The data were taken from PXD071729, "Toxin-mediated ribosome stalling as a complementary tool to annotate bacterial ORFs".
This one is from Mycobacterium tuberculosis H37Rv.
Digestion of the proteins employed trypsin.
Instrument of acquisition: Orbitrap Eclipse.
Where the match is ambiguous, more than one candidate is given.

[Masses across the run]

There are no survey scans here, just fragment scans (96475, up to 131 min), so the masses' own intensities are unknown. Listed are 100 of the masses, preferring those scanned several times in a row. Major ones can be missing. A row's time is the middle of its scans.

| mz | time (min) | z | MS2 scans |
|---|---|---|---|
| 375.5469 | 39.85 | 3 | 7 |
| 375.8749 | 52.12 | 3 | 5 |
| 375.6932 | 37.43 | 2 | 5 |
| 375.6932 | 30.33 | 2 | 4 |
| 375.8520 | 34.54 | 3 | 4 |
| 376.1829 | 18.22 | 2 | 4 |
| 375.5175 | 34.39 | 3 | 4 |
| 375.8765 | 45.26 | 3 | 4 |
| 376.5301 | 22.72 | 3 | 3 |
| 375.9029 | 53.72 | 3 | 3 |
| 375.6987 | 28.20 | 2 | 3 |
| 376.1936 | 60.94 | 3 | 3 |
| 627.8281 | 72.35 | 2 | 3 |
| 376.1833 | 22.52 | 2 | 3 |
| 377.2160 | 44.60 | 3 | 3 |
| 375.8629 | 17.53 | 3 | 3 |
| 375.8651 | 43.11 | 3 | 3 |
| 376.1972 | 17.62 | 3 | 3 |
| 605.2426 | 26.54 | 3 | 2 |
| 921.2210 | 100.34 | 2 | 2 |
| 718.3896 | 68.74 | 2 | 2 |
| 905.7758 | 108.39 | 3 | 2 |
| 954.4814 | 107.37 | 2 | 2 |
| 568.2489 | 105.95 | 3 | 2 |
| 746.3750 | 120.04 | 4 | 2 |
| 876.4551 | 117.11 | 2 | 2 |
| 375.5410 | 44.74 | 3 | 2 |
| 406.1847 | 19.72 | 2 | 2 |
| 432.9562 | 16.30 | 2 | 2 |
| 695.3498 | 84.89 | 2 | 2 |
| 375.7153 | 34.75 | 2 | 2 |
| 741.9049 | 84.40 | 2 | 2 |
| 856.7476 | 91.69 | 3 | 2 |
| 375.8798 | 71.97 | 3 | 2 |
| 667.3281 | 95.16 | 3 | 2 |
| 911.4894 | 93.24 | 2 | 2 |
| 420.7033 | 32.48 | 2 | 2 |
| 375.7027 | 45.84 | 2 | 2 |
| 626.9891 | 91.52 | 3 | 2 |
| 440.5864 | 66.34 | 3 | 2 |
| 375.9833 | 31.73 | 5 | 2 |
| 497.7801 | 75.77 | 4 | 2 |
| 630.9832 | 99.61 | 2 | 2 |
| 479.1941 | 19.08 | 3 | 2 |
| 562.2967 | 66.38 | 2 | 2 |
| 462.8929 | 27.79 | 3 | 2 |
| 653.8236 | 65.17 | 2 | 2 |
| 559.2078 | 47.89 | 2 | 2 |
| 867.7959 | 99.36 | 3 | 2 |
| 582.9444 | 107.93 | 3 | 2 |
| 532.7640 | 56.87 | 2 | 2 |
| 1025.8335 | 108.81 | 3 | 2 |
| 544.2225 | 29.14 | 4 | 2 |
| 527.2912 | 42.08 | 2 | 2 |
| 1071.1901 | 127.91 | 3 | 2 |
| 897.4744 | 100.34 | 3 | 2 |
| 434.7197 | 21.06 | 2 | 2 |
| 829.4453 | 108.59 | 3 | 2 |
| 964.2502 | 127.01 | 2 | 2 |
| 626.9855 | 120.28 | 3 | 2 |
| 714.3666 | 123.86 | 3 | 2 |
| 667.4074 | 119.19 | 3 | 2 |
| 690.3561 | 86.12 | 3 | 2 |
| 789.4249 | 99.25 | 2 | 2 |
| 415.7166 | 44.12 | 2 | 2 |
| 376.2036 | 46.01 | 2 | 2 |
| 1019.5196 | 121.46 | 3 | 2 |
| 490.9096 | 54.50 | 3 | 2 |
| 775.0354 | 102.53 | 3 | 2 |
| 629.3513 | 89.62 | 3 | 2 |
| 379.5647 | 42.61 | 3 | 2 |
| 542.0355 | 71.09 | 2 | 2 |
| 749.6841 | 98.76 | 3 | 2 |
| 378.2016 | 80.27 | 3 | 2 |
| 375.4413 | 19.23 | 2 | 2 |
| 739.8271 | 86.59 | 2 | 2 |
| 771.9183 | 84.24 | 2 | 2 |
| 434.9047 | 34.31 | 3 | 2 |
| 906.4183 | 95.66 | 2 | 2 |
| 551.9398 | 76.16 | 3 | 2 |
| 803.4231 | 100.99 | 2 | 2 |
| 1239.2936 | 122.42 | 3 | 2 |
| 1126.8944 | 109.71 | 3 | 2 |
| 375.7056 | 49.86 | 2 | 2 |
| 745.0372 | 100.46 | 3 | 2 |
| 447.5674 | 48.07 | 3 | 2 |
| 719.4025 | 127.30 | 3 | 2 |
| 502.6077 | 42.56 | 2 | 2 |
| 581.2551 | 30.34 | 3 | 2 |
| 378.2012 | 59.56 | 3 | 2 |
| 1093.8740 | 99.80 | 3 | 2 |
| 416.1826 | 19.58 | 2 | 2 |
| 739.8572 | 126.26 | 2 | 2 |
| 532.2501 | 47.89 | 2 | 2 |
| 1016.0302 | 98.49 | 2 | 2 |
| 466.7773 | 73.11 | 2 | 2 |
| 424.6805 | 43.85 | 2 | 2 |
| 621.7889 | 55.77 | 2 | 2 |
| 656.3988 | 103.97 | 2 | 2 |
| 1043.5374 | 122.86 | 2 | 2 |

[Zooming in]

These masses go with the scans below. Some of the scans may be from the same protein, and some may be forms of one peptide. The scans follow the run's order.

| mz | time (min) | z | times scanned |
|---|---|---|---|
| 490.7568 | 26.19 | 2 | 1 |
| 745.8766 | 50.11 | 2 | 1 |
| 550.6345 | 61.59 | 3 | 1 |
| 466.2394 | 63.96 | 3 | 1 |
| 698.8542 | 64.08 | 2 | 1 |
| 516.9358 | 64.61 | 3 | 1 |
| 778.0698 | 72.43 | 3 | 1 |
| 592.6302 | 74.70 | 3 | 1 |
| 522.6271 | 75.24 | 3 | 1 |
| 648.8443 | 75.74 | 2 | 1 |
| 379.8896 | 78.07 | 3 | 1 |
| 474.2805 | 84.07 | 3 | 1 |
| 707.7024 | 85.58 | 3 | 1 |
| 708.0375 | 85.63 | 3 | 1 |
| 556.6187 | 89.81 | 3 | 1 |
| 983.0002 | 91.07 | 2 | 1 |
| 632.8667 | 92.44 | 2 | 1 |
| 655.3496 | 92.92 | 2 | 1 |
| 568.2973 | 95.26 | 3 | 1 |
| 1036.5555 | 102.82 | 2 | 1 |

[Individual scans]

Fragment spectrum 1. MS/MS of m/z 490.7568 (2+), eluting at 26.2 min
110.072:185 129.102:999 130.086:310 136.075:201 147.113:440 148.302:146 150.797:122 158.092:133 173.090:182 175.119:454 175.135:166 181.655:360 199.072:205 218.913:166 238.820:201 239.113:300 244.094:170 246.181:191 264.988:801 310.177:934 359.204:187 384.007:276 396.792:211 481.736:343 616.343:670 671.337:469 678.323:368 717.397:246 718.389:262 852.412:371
Explained peaks:
147.113 y1 +K
310.177 y2 +Y
852.412 y7
671.337 b6
129.102 y1-18
130.086 y1-17
136.075 imm(Y)
Proposed peptides:
1. KDQAIDYK (confidence 0.90)

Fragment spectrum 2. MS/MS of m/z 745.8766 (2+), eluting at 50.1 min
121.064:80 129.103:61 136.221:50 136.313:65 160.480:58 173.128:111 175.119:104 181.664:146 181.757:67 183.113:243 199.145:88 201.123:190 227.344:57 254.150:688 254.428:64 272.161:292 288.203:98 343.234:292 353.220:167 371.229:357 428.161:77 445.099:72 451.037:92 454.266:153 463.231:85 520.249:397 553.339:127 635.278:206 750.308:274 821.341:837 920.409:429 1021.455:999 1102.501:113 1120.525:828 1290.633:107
Explained peaks:
175.119 y1 +R
463.231 y5
520.249 y6 +G
635.278 y7 +D
750.308 y8 +D
821.341 y9 +A
920.409 y10 +V
1021.455 y11 +T
1120.525 y12 +V
1290.633 y14 +AV
201.123 b2 +VT
272.161 b3 +A
371.229 b4 +V
183.113 b2-18
254.150 b3-18
353.220 b4-18
553.339 b6-18
173.128 a2
343.234 a4
199.145 internal VV
Proposed peptides:
1. VTAVVTVADDGGSSGR (confidence 0.99)

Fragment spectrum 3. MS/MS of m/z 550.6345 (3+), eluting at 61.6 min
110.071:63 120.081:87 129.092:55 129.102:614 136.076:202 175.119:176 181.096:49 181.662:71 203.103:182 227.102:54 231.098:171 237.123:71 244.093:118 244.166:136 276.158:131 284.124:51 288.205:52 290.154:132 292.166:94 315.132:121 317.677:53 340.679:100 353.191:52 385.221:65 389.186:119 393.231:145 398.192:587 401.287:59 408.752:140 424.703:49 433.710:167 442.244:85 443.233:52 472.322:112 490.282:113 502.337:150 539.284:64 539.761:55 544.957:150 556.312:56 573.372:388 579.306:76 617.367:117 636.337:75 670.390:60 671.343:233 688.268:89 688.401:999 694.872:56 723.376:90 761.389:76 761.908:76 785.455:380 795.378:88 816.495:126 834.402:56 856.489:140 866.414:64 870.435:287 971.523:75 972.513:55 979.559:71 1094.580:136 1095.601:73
Against scan 1, the neutral mass is about 669.38 Da heavier. Shared peaks include that scan's b6. Shifted by that mass: scan 1's y1 to 816.495 (y7 here), y2 to 979.559 (y8 here).
Explained peaks:
175.119 y1 +R
288.205 y2 +L
401.287 y3 +L
472.322 y4 +A
573.372 y5 +T
688.401 y6 +D
816.495 y7 +K
408.752 y7(2+)
979.559 y8 +Y
490.282 y8(2+)
1094.580 y9 +D
761.389 y13(2+)
443.233 b4
556.312 b5 +I
671.343 b6 +D
834.402 b7 +Y
670.390 y6-18
694.872 y12-18(2+)
227.102 b2-17
539.284 b5-17
544.957 parent-17(3+)
315.132 internal DQA
136.076 imm(Y)
Proposed peptides:
1. KDQAIDYKDTALLR (confidence 0.99)
Likely also present: RLDGHTDAPADLLTR, charge 3, m/z 550.96; its peaks: b3 385.221, b4 442.244, y4 502.337, y5 617.367, y7 785.455, b7 795.378, y8 856.489, b8 866.414, y9 971.523

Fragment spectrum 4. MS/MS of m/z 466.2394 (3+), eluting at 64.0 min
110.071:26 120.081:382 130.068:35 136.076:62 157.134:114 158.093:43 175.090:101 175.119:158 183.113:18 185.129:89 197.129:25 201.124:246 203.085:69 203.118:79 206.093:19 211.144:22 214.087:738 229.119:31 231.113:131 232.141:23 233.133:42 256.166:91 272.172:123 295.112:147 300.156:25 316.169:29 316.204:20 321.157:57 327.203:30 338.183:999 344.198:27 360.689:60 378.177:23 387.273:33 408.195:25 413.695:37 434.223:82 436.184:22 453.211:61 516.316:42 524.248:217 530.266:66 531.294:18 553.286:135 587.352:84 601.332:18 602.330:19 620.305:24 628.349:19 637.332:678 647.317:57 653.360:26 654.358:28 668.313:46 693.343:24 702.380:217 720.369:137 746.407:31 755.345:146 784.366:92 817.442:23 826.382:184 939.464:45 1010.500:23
Explained peaks:
175.119 y1 +R
232.141 y2 +G
553.286 y5 +SPH
668.313 y6 +D
755.345 y7 +S
378.177 y7(2+)
826.382 y8 +A
413.695 y8(2+)
939.464 y9 +L
1010.500 y10 +A
203.085 b2 +MA
316.169 b3 +L
158.093 y1-17
175.090 a2
110.071 imm(H)
Proposed peptides:
1. MALAALASDSPHGR (confidence 0.99)
Likely also present: FM[Oxidation]LADYR, charge 2, m/z 466.22; its peaks: b2 295.112, y2 338.183, b3 408.195, y3 453.211, y4 524.248, y5 637.332, y6 784.366

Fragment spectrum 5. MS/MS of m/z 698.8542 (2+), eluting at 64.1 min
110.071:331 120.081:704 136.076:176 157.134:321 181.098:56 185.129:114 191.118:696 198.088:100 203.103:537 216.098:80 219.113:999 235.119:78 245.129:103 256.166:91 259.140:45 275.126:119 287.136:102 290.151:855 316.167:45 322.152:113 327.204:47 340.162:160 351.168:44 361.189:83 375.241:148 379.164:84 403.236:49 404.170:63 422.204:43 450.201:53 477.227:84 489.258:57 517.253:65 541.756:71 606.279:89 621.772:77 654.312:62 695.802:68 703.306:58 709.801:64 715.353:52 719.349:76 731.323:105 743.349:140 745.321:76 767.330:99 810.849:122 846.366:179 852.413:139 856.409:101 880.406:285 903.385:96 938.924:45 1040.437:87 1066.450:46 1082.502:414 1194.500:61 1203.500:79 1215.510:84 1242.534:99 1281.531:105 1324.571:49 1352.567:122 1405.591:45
Explained peaks:
316.167 b3 +MAL
110.071 imm(H)
Proposed peptides:
1. MALAALASDSPHGR (confidence 0.60)

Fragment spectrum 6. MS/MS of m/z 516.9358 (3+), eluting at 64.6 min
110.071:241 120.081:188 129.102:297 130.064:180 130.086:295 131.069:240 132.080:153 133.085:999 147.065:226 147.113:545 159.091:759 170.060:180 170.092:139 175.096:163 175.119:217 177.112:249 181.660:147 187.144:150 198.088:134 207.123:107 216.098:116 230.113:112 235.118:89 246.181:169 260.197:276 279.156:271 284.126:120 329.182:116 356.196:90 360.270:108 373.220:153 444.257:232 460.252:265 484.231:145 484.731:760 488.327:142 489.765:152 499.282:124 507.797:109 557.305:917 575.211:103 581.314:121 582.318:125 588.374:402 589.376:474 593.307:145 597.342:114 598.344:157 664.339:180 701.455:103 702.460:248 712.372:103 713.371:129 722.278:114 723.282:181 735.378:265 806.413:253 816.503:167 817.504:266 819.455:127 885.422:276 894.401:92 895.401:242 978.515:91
Explained peaks:
175.119 y1 +R
460.252 y4 +GVE
557.305 y5 +P
279.156 y5(2+)
593.307 b6
664.339 b7 +A
735.378 b8 +A
806.413 b9 +A
110.071 imm(H)
159.091 imm(W)
Proposed peptides:
1. ALEHAAAAAWPGVER (confidence 0.99)

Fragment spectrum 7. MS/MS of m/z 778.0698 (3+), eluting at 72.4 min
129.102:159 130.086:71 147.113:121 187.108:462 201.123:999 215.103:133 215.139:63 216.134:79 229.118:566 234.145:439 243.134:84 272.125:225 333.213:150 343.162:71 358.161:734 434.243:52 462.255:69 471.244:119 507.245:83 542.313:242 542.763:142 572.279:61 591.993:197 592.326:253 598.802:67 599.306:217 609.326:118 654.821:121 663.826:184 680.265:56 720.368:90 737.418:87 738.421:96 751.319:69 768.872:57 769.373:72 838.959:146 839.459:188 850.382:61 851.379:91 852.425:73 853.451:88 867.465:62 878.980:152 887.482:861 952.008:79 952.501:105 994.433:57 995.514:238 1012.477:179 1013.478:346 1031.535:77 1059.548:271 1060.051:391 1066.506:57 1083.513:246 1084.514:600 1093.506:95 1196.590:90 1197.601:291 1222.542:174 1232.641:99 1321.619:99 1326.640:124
Explained peaks:
542.313 y5
867.465 y8 +PID
434.243 y8(2+)
838.959 y16(2+)
887.482 y17(2+) +P
952.008 y18(2+) +E
995.514 y19(2+) +S
1059.548 y21(2+) +GA
215.103 b2 +DV
272.125 b3 +G
343.162 b4 +A
852.425 b9
878.980 y17-17(2+)
187.108 a2
839.459 y16(2+)+i
1060.051 y21(2+)+i
Proposed peptides:
1. DVGASEPPVAATQEIPIDGGRPR (confidence 0.90)
Likely also present: DLELAC[Carbamidomethyl]DKFEVSK, charge 2, m/z 777.38; its peaks: y1 147.113, b2 229.118, y2 234.145, y3 333.213, b3 358.161, y4 462.255, b4 471.244, y5 609.326, y6 737.418, y8 1012.477, y9 1083.513, y10 1196.590

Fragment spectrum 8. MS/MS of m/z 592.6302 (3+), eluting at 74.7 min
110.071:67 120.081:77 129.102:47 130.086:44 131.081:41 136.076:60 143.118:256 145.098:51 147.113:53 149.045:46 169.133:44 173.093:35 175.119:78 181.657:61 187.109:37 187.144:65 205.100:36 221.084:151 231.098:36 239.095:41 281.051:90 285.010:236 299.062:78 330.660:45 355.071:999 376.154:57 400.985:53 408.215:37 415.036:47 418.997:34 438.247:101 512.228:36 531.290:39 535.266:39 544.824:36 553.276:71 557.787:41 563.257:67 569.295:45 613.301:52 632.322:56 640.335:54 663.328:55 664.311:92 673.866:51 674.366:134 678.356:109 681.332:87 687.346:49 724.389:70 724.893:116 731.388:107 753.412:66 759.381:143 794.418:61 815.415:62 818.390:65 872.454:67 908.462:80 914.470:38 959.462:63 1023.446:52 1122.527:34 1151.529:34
Explained peaks:
175.119 y1 +R
531.290 y5
678.356 y6 +F
815.415 y7 +H
408.215 y7(2+)
914.470 y8 +V
557.787 y10(2+) +AE
535.266 y14(3+)
173.093 b2 +TA
613.301 y11-17(2+)
145.098 a2
110.071 imm(H)
120.081 imm(F)
Proposed peptides:
1. TATM[Oxidation]LQAEVHFADVAR (confidence 0.80)

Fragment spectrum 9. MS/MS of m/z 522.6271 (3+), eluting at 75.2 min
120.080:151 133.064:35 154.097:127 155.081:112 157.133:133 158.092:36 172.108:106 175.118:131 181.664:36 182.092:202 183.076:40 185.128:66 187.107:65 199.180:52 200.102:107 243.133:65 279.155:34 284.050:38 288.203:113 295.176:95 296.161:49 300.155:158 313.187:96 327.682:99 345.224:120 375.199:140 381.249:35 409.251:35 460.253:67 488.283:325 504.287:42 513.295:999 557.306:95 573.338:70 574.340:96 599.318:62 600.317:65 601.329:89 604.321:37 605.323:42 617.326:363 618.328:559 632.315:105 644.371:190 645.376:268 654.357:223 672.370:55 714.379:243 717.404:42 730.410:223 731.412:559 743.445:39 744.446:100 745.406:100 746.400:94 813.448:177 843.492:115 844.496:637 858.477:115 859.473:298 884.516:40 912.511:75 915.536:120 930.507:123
Explained peaks:
175.118 y1 +R
288.203 y2 +L
460.253 y4 +GD
557.306 y5 +P
279.155 y5(2+)
654.357 y6 +P
327.682 y6(2+)
605.323 y11(2+)
714.379 b6
813.448 b7 +V
912.511 b8 +V
158.092 y1-17
884.516 a8
Proposed peptides:
1. LRSELDVVPPGDLR (confidence 0.90)
Likely also present: LADVALDIGR, charge 2, m/z 521.80; its peaks: b2 185.128, b3 300.155, y3 345.224, y5 573.338, y6 644.371, y7 743.445

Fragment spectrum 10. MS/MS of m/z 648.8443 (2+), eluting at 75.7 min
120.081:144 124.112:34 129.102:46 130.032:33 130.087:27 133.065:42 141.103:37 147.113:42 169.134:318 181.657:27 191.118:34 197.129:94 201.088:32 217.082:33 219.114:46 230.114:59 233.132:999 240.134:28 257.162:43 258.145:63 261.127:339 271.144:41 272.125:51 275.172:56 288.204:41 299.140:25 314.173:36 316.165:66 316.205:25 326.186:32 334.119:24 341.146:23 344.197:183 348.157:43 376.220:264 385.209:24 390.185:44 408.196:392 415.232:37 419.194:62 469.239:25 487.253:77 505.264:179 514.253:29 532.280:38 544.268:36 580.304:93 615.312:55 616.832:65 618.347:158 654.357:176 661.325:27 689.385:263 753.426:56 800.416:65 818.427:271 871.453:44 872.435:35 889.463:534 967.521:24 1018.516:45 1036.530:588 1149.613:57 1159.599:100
Explained peaks:
288.204 y2 +LR
654.357 y6
753.426 y7 +V
967.521 y9 +DV
217.082 b2 +SE
Proposed peptides:
1. SELDVVPPGDLR (confidence 0.90)
Likely also present: M[Oxidation]LFAEALETQK, charge 2, m/z 648.83; its peaks: y1 147.113, b2 261.127, y2 275.172, y3 376.220, b3 408.196, y4 505.264, y5 618.347, y6 689.385, y7 818.427, y8 889.463, y9 1036.530, y10 1149.613

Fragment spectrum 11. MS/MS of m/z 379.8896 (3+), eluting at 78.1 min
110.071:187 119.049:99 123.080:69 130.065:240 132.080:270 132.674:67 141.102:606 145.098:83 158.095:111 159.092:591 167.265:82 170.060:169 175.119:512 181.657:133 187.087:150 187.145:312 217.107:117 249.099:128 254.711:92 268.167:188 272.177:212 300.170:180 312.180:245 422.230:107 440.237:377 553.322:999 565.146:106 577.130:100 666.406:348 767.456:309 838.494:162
Explained peaks:
175.119 y1 +R
312.180 y2 +H
440.237 y3 +Q
553.322 y4 +L
666.406 y5 +I
767.456 y6 +T
838.494 y7 +A
300.170 b2 +LW
158.095 y1-17
422.230 y3-18
272.177 a2
110.071 imm(H)
159.092 imm(W)
Proposed peptides:
1. LWATILQHR (confidence 0.99)

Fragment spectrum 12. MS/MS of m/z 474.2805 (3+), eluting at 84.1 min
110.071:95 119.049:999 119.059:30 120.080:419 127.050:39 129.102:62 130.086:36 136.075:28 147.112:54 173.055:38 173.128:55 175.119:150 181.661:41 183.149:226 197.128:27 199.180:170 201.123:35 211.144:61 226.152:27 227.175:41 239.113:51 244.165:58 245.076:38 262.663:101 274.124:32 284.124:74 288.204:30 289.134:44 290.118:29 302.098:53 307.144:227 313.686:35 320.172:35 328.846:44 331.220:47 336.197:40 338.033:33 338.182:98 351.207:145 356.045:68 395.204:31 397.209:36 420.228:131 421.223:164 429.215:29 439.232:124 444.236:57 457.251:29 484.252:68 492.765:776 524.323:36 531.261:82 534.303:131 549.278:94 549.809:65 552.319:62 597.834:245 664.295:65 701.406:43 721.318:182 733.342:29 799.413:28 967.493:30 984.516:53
Explained peaks:
175.119 y1 +R
331.220 y2 +R
701.406 y6
351.207 y6(2+)
444.236 y8(2+) +AD
984.516 y9 +P
492.765 y9(2+)
597.834 y11(2+) +PL
227.175 b2 +LL
799.413 y7-17
967.493 y9-17
484.252 y9-17(2+)
199.180 a2
284.124 internal PAD
397.209 internal LPAD
Proposed peptides:
1. LLPLPADLAGERR (confidence 0.99)
Likely also present: SLHTLFGDELC[Carbamidomethyl]K, charge 3, m/z 473.90; its peaks: y1 147.112, b2 201.123, y2 307.144, b3 338.182, y3 420.228, b4 439.232, y5 664.295, y6 721.318

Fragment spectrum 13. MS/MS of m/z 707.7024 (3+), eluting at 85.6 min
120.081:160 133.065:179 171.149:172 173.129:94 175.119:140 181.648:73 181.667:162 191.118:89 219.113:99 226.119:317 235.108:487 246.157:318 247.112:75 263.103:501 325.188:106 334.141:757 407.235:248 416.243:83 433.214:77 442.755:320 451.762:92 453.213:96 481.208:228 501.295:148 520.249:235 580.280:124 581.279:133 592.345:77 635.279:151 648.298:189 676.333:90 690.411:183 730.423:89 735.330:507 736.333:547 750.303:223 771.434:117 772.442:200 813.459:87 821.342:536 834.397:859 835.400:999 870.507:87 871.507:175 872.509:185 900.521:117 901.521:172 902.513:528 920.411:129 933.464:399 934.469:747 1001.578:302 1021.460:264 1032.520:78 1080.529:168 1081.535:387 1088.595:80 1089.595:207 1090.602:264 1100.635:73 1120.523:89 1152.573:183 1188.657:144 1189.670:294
Compared with scan 2, this peptide measures about 630.35 Da heavier. Shared peaks include scan 2's y1, y6, y7, y8, y9, y10, y11 and y12. Moved by the same mass: scan 2's b3 to 902.513 (b8 here), b4 to 1001.578 (b9 here).
Explained peaks:
175.119 y1 +R
520.249 y6
635.279 y7 +D
750.303 y8 +D
821.342 y9 +A
920.411 y10 +V
1021.460 y11 +T
1120.523 y12 +V
730.423 b6
416.243 b7(2+) +T
902.513 b8 +A
451.762 b8(2+)
1001.578 b9 +V
501.295 b9(2+)
813.459 b7-18
407.235 b7-18(2+)
442.755 b8-18(2+)
592.345 b11-18(2+)
Proposed peptides:
1. RLTPYVTAVVTVADDGGSSGR (confidence 0.99)

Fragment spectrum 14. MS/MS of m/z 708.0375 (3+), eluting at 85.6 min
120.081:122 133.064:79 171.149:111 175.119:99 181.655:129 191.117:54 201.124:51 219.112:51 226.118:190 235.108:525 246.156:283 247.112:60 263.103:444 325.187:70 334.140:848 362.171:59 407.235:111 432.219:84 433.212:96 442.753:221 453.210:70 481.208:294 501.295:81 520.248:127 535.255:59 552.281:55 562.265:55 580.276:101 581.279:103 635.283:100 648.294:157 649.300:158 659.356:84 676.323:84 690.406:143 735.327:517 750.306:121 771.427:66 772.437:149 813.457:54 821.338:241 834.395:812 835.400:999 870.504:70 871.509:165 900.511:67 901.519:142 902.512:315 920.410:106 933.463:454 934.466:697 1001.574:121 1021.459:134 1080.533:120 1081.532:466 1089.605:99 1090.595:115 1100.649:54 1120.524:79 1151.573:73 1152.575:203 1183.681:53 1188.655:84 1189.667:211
Explained peaks:
175.119 y1 +R
520.248 y6
635.283 y7 +D
750.306 y8 +D
821.338 y9 +A
920.410 y10 +V
1021.459 y11 +T
1120.524 y12 +V
902.512 b8
1001.574 b9 +V
501.295 b9(2+)
1100.649 b10 +V
813.457 b7-18
407.235 b7-18(2+)
442.753 b8-18(2+)
1183.681 b11-18
Proposed peptides:
1. RLTPYVTAVVTVADDGGSSGR as its M+1 isotope (confidence 0.90)

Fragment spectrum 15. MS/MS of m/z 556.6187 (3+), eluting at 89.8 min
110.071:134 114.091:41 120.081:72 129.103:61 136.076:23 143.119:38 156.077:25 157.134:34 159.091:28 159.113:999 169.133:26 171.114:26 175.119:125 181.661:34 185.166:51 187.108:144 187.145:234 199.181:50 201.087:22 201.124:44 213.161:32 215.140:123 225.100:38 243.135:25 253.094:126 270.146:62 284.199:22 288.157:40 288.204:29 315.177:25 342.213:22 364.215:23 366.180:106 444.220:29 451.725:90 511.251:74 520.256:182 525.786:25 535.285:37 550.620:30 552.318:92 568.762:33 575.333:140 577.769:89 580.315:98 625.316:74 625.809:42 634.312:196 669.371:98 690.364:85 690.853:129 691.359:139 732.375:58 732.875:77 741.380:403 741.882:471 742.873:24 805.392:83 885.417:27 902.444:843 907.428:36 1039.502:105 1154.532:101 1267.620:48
Explained peaks:
175.119 y1 +R
288.204 y2 +L
575.333 y4 +TW
690.364 y5 +D
805.392 y6 +D
902.444 y7 +P
451.725 y7(2+)
1039.502 y8 +H
520.256 y8(2+)
1154.532 y9 +D
577.769 y9(2+)
1267.620 y10 +L
634.312 y10(2+)
690.853 y11(2+) +L
741.380 y12(2+) +T
187.108 b2 +SV
288.157 b3 +T
885.417 y7-17
511.251 y8-18(2+)
568.762 y9-18(2+)
732.375 y12-18(2+)
270.146 b3-18
159.113 a2
550.620 parent-18(3+)
187.145 internal TL-28
201.124 internal VT
215.140 internal TL
225.100 internal DH-28
253.094 internal DH
366.180 internal LDH
110.071 imm(H)
159.091 imm(W)
691.359 y11(2+)+i
732.875 y12-18(2+)+i
741.882 y12(2+)+i
Proposed peptides:
1. SVTLLDHPDDTWLR (confidence 0.99)

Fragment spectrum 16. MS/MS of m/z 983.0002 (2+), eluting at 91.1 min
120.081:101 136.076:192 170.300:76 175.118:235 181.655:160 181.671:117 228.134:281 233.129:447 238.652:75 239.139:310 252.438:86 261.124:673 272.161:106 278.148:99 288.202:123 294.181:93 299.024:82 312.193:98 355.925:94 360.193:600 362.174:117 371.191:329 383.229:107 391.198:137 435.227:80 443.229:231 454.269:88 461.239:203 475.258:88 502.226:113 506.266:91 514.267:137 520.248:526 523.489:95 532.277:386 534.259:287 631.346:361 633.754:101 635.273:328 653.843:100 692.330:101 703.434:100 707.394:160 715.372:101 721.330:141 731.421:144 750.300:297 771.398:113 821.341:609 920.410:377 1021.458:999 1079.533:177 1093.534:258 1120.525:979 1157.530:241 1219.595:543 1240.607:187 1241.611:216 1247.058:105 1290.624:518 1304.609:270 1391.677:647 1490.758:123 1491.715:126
Compared with scan 13, this peptide measures about 156.10 Da lighter. The peaks in common include scan 13's y1, y6, y7, y8, y9, y10, y11 and y12.
Explained peaks:
175.118 y1 +R
520.248 y6
635.273 y7 +D
750.300 y8 +D
821.341 y9 +A
920.410 y10 +V
1021.458 y11 +T
1120.525 y12 +V
1219.595 y13 +V
1290.624 y14 +A
1391.677 y15 +T
1490.758 y16 +V
312.193 b3 +LTP
475.258 b4 +Y
502.226 y11-18(2+)
294.181 b3-18
233.129 internal PY-28
261.124 internal PY
272.161 internal VTA
360.193 internal PYV
362.174 internal TPY
435.227 internal YVTA
461.239 internal TPYV
532.277 internal PYVTA
631.346 internal PYVTAV
136.076 imm(Y)
Proposed peptides:
1. LTPYVTAVVTVADDGGSSGR (confidence 0.99)

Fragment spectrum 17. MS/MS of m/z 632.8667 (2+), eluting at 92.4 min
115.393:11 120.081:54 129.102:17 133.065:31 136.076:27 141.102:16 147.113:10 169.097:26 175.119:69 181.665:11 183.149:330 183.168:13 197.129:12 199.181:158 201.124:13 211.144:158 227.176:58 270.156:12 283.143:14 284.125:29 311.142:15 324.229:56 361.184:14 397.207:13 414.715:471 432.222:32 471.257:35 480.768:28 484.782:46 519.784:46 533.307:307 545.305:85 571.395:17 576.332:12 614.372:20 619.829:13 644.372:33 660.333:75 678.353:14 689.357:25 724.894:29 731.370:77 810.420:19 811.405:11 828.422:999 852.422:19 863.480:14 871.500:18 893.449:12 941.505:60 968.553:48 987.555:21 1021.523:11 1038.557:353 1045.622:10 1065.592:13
Relative to scan 12, this peptide measures about 156.10 Da lighter. The peaks in common include that scan's b2 and y1. Shifted by that mass, divided by the ion's charge: scan 12's y6 to 545.305 (y5 here), y9 to 828.422 (y8 here), y9(2+) to 414.715 (y8(2+) here), y11(2+) to 519.784 (y10(2+) here).
Explained peaks:
175.119 y1 +R
361.184 y3 +GE
432.222 y4 +A
545.305 y5 +L
660.333 y6 +D
731.370 y7 +A
828.422 y8 +P
414.715 y8(2+)
941.505 y9 +L
471.257 y9(2+)
1038.557 y10 +P
519.784 y10(2+)
227.176 b2 +LL
324.229 b3 +P
810.420 y8-18
199.181 a2
141.102 internal PA-28
169.097 internal PA
183.149 internal LP-28
211.144 internal LP
284.125 internal PAD
397.207 internal LPAD
Proposed peptides:
1. LLPLPADLAGER (confidence 0.99)

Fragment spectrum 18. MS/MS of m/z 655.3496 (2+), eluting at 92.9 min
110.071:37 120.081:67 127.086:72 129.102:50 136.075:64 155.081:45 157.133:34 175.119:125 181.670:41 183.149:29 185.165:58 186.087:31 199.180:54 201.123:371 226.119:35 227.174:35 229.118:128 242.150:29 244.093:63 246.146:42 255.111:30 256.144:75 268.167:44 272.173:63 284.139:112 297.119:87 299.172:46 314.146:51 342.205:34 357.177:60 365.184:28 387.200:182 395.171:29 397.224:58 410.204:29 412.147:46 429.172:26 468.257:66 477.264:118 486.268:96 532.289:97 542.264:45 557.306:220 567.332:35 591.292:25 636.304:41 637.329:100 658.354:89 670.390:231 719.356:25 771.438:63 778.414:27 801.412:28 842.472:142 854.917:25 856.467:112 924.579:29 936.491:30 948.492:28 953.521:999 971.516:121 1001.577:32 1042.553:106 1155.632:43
Explained peaks:
175.119 y1 +R
387.200 y3 +PD
486.268 y4 +V
557.306 y5 +A
670.390 y6 +L
856.467 y7 +W
953.521 y8 +P
477.264 y8(2+)
229.118 b2 +DL
357.177 b3 +Q
468.257 y4-18
936.491 y8-17
532.289 y9-18(2+)
201.123 a2
226.119 internal QP
242.150 internal LQ
256.144 internal PW-28
268.167 internal AVP
284.139 internal PW
397.224 internal PWL
567.332 internal PWLAV
Proposed peptides:
1. DLQPWLAVPDR (confidence 0.99)

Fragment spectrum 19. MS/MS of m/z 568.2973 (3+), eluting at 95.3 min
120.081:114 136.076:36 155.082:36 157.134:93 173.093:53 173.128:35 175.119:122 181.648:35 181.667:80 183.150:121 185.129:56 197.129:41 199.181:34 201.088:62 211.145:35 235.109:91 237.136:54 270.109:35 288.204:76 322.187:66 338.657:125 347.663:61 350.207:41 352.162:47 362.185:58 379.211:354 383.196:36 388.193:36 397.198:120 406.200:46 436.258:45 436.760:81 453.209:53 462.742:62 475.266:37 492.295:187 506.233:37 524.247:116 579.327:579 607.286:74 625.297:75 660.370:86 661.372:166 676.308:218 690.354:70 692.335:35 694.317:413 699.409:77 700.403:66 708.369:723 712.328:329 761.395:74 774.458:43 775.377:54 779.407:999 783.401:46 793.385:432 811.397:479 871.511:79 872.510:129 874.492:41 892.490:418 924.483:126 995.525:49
Explained peaks:
175.119 y1 +R
322.187 y2 +F
379.211 y3 +G
492.295 y4 +L
579.327 y5 +S
708.369 y6 +E
779.407 y7 +A
892.490 y8 +L
237.136 b2 +VH
352.162 b3 +D
453.209 b4 +T
524.247 b5 +A
625.297 b6 +T
712.328 b7 +S
811.397 b8 +V
406.200 b8(2+)
924.483 b9 +L
462.742 b9(2+)
995.525 b10 +A
362.185 y3-17
475.266 y4-17
690.354 y6-18
761.395 y7-18
506.233 b5-18
607.286 b6-18
694.317 b7-18
347.663 b7-18(2+)
793.385 b8-18
397.198 b8-18(2+)
783.401 a8
155.082 internal TA-18
157.134 internal LA-28
173.093 internal TA
185.129 internal LA
201.088 internal AE
120.081 imm(F)
Proposed peptides:
1. VHDTATSVLAESLGFR (confidence 0.99)

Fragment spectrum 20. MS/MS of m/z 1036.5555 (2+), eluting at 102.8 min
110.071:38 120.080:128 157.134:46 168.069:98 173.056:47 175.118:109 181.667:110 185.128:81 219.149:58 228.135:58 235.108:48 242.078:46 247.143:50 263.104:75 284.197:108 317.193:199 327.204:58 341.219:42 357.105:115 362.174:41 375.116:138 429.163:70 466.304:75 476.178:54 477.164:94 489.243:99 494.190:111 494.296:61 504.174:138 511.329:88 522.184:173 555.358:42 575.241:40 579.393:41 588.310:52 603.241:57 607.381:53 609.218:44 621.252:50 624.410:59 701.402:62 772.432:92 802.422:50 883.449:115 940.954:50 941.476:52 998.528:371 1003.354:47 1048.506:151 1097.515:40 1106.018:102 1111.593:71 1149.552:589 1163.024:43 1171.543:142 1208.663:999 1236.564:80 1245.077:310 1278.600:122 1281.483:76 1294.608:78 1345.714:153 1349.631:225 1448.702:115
Explained peaks:
175.118 y1 +R
1149.552 y11
1278.600 y12 +E
1349.631 y13 +A
1448.702 y14 +V
185.128 b2 +AL
284.197 b3 +V
511.329 b5 +LN
624.410 b6 +L
494.296 b5-17
607.381 b6-17
157.134 a2
327.204 internal VLN
341.219 internal LNL
120.080 imm(F)
Proposed peptides:
1. ALVLNLVAEPGETAGFSVER (confidence 0.90)
Likely also present: DGSDFVFMDSQDYEQHPLPEALVGDAAR, charge 3, m/z 1037.13; its peaks: b2 173.056, y3 317.193, b4 375.116, y5 489.243, b5 522.184, y6 588.310, b6 621.252, y8 772.432, y10 998.528, y12 1208.663

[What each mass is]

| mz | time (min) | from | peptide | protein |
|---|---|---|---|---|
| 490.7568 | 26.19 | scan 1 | KDQAIDYK | rpsR1 |
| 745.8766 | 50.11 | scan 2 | VTAVVTVADDGGSSGR | Rv1422 |
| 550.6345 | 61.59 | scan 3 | KDQAIDYKDTALLR | rpsR1 |
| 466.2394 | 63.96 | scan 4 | MALAALASDSPHGR | Rv1422 |
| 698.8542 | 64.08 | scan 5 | MALAALASDSPHGR (uncertain) | Rv1422, if the peptide is right |
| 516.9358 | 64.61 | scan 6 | ALEHAAAAAWPGVER | Rv0428c |
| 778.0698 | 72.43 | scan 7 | DVGASEPPVAATQEIPIDGGRPR | Rv1422 |
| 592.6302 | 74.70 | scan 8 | TATM[Oxidation]LQAEVHFADVAR (uncertain) | Rv1422, if the peptide is right |
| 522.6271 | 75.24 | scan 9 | LRSELDVVPPGDLR | Rv1422 |
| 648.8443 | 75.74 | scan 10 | SELDVVPPGDLR | Rv1422 |
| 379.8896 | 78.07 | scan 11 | LWATILQHR | Rv1422 |
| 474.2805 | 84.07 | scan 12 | LLPLPADLAGERR | Rv0428c |
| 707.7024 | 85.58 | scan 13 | RLTPYVTAVVTVADDGGSSGR | Rv1422 |
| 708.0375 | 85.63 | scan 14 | RLTPYVTAVVTVADDGGSSGR as its M+1 isotope | Rv1422 |
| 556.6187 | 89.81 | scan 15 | SVTLLDHPDDTWLR | Rv0428c |
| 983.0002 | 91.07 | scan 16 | LTPYVTAVVTVADDGGSSGR | Rv1422 |
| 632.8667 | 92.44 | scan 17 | LLPLPADLAGER | Rv0428c |
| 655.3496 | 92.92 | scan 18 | DLQPWLAVPDR | Rv0428c |
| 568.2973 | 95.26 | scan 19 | VHDTATSVLAESLGFR | Rv0428c |
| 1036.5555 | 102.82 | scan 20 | ALVLNLVAEPGETAGFSVER | Rv1422 |

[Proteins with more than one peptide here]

- Scans 1 and 3: 2 peptides of Small ribosomal subunit protein bS18A (rpsR1, P9WH49). These scans cover residues 26-39 of its 84 residues.
- Scans 2, 4, 7, 9, 10, 11, 13, 14, 16 and 20: 9 peptides of Putative gluconeogenesis factor (Rv1422, P9WMU5). These scans cover residues 23-80, 222-241 and 314-336 of its 342 residues. Scans 5 and 8 may belong here too.
- Scans 6, 12, 15, 17, 18 and 19: 6 peptides of Probable histone acetyltransferase Rv0428c (Rv0428c, P96274). These scans cover residues 74-88, 132-155, 171-184 and 269-284 of its 302 residues.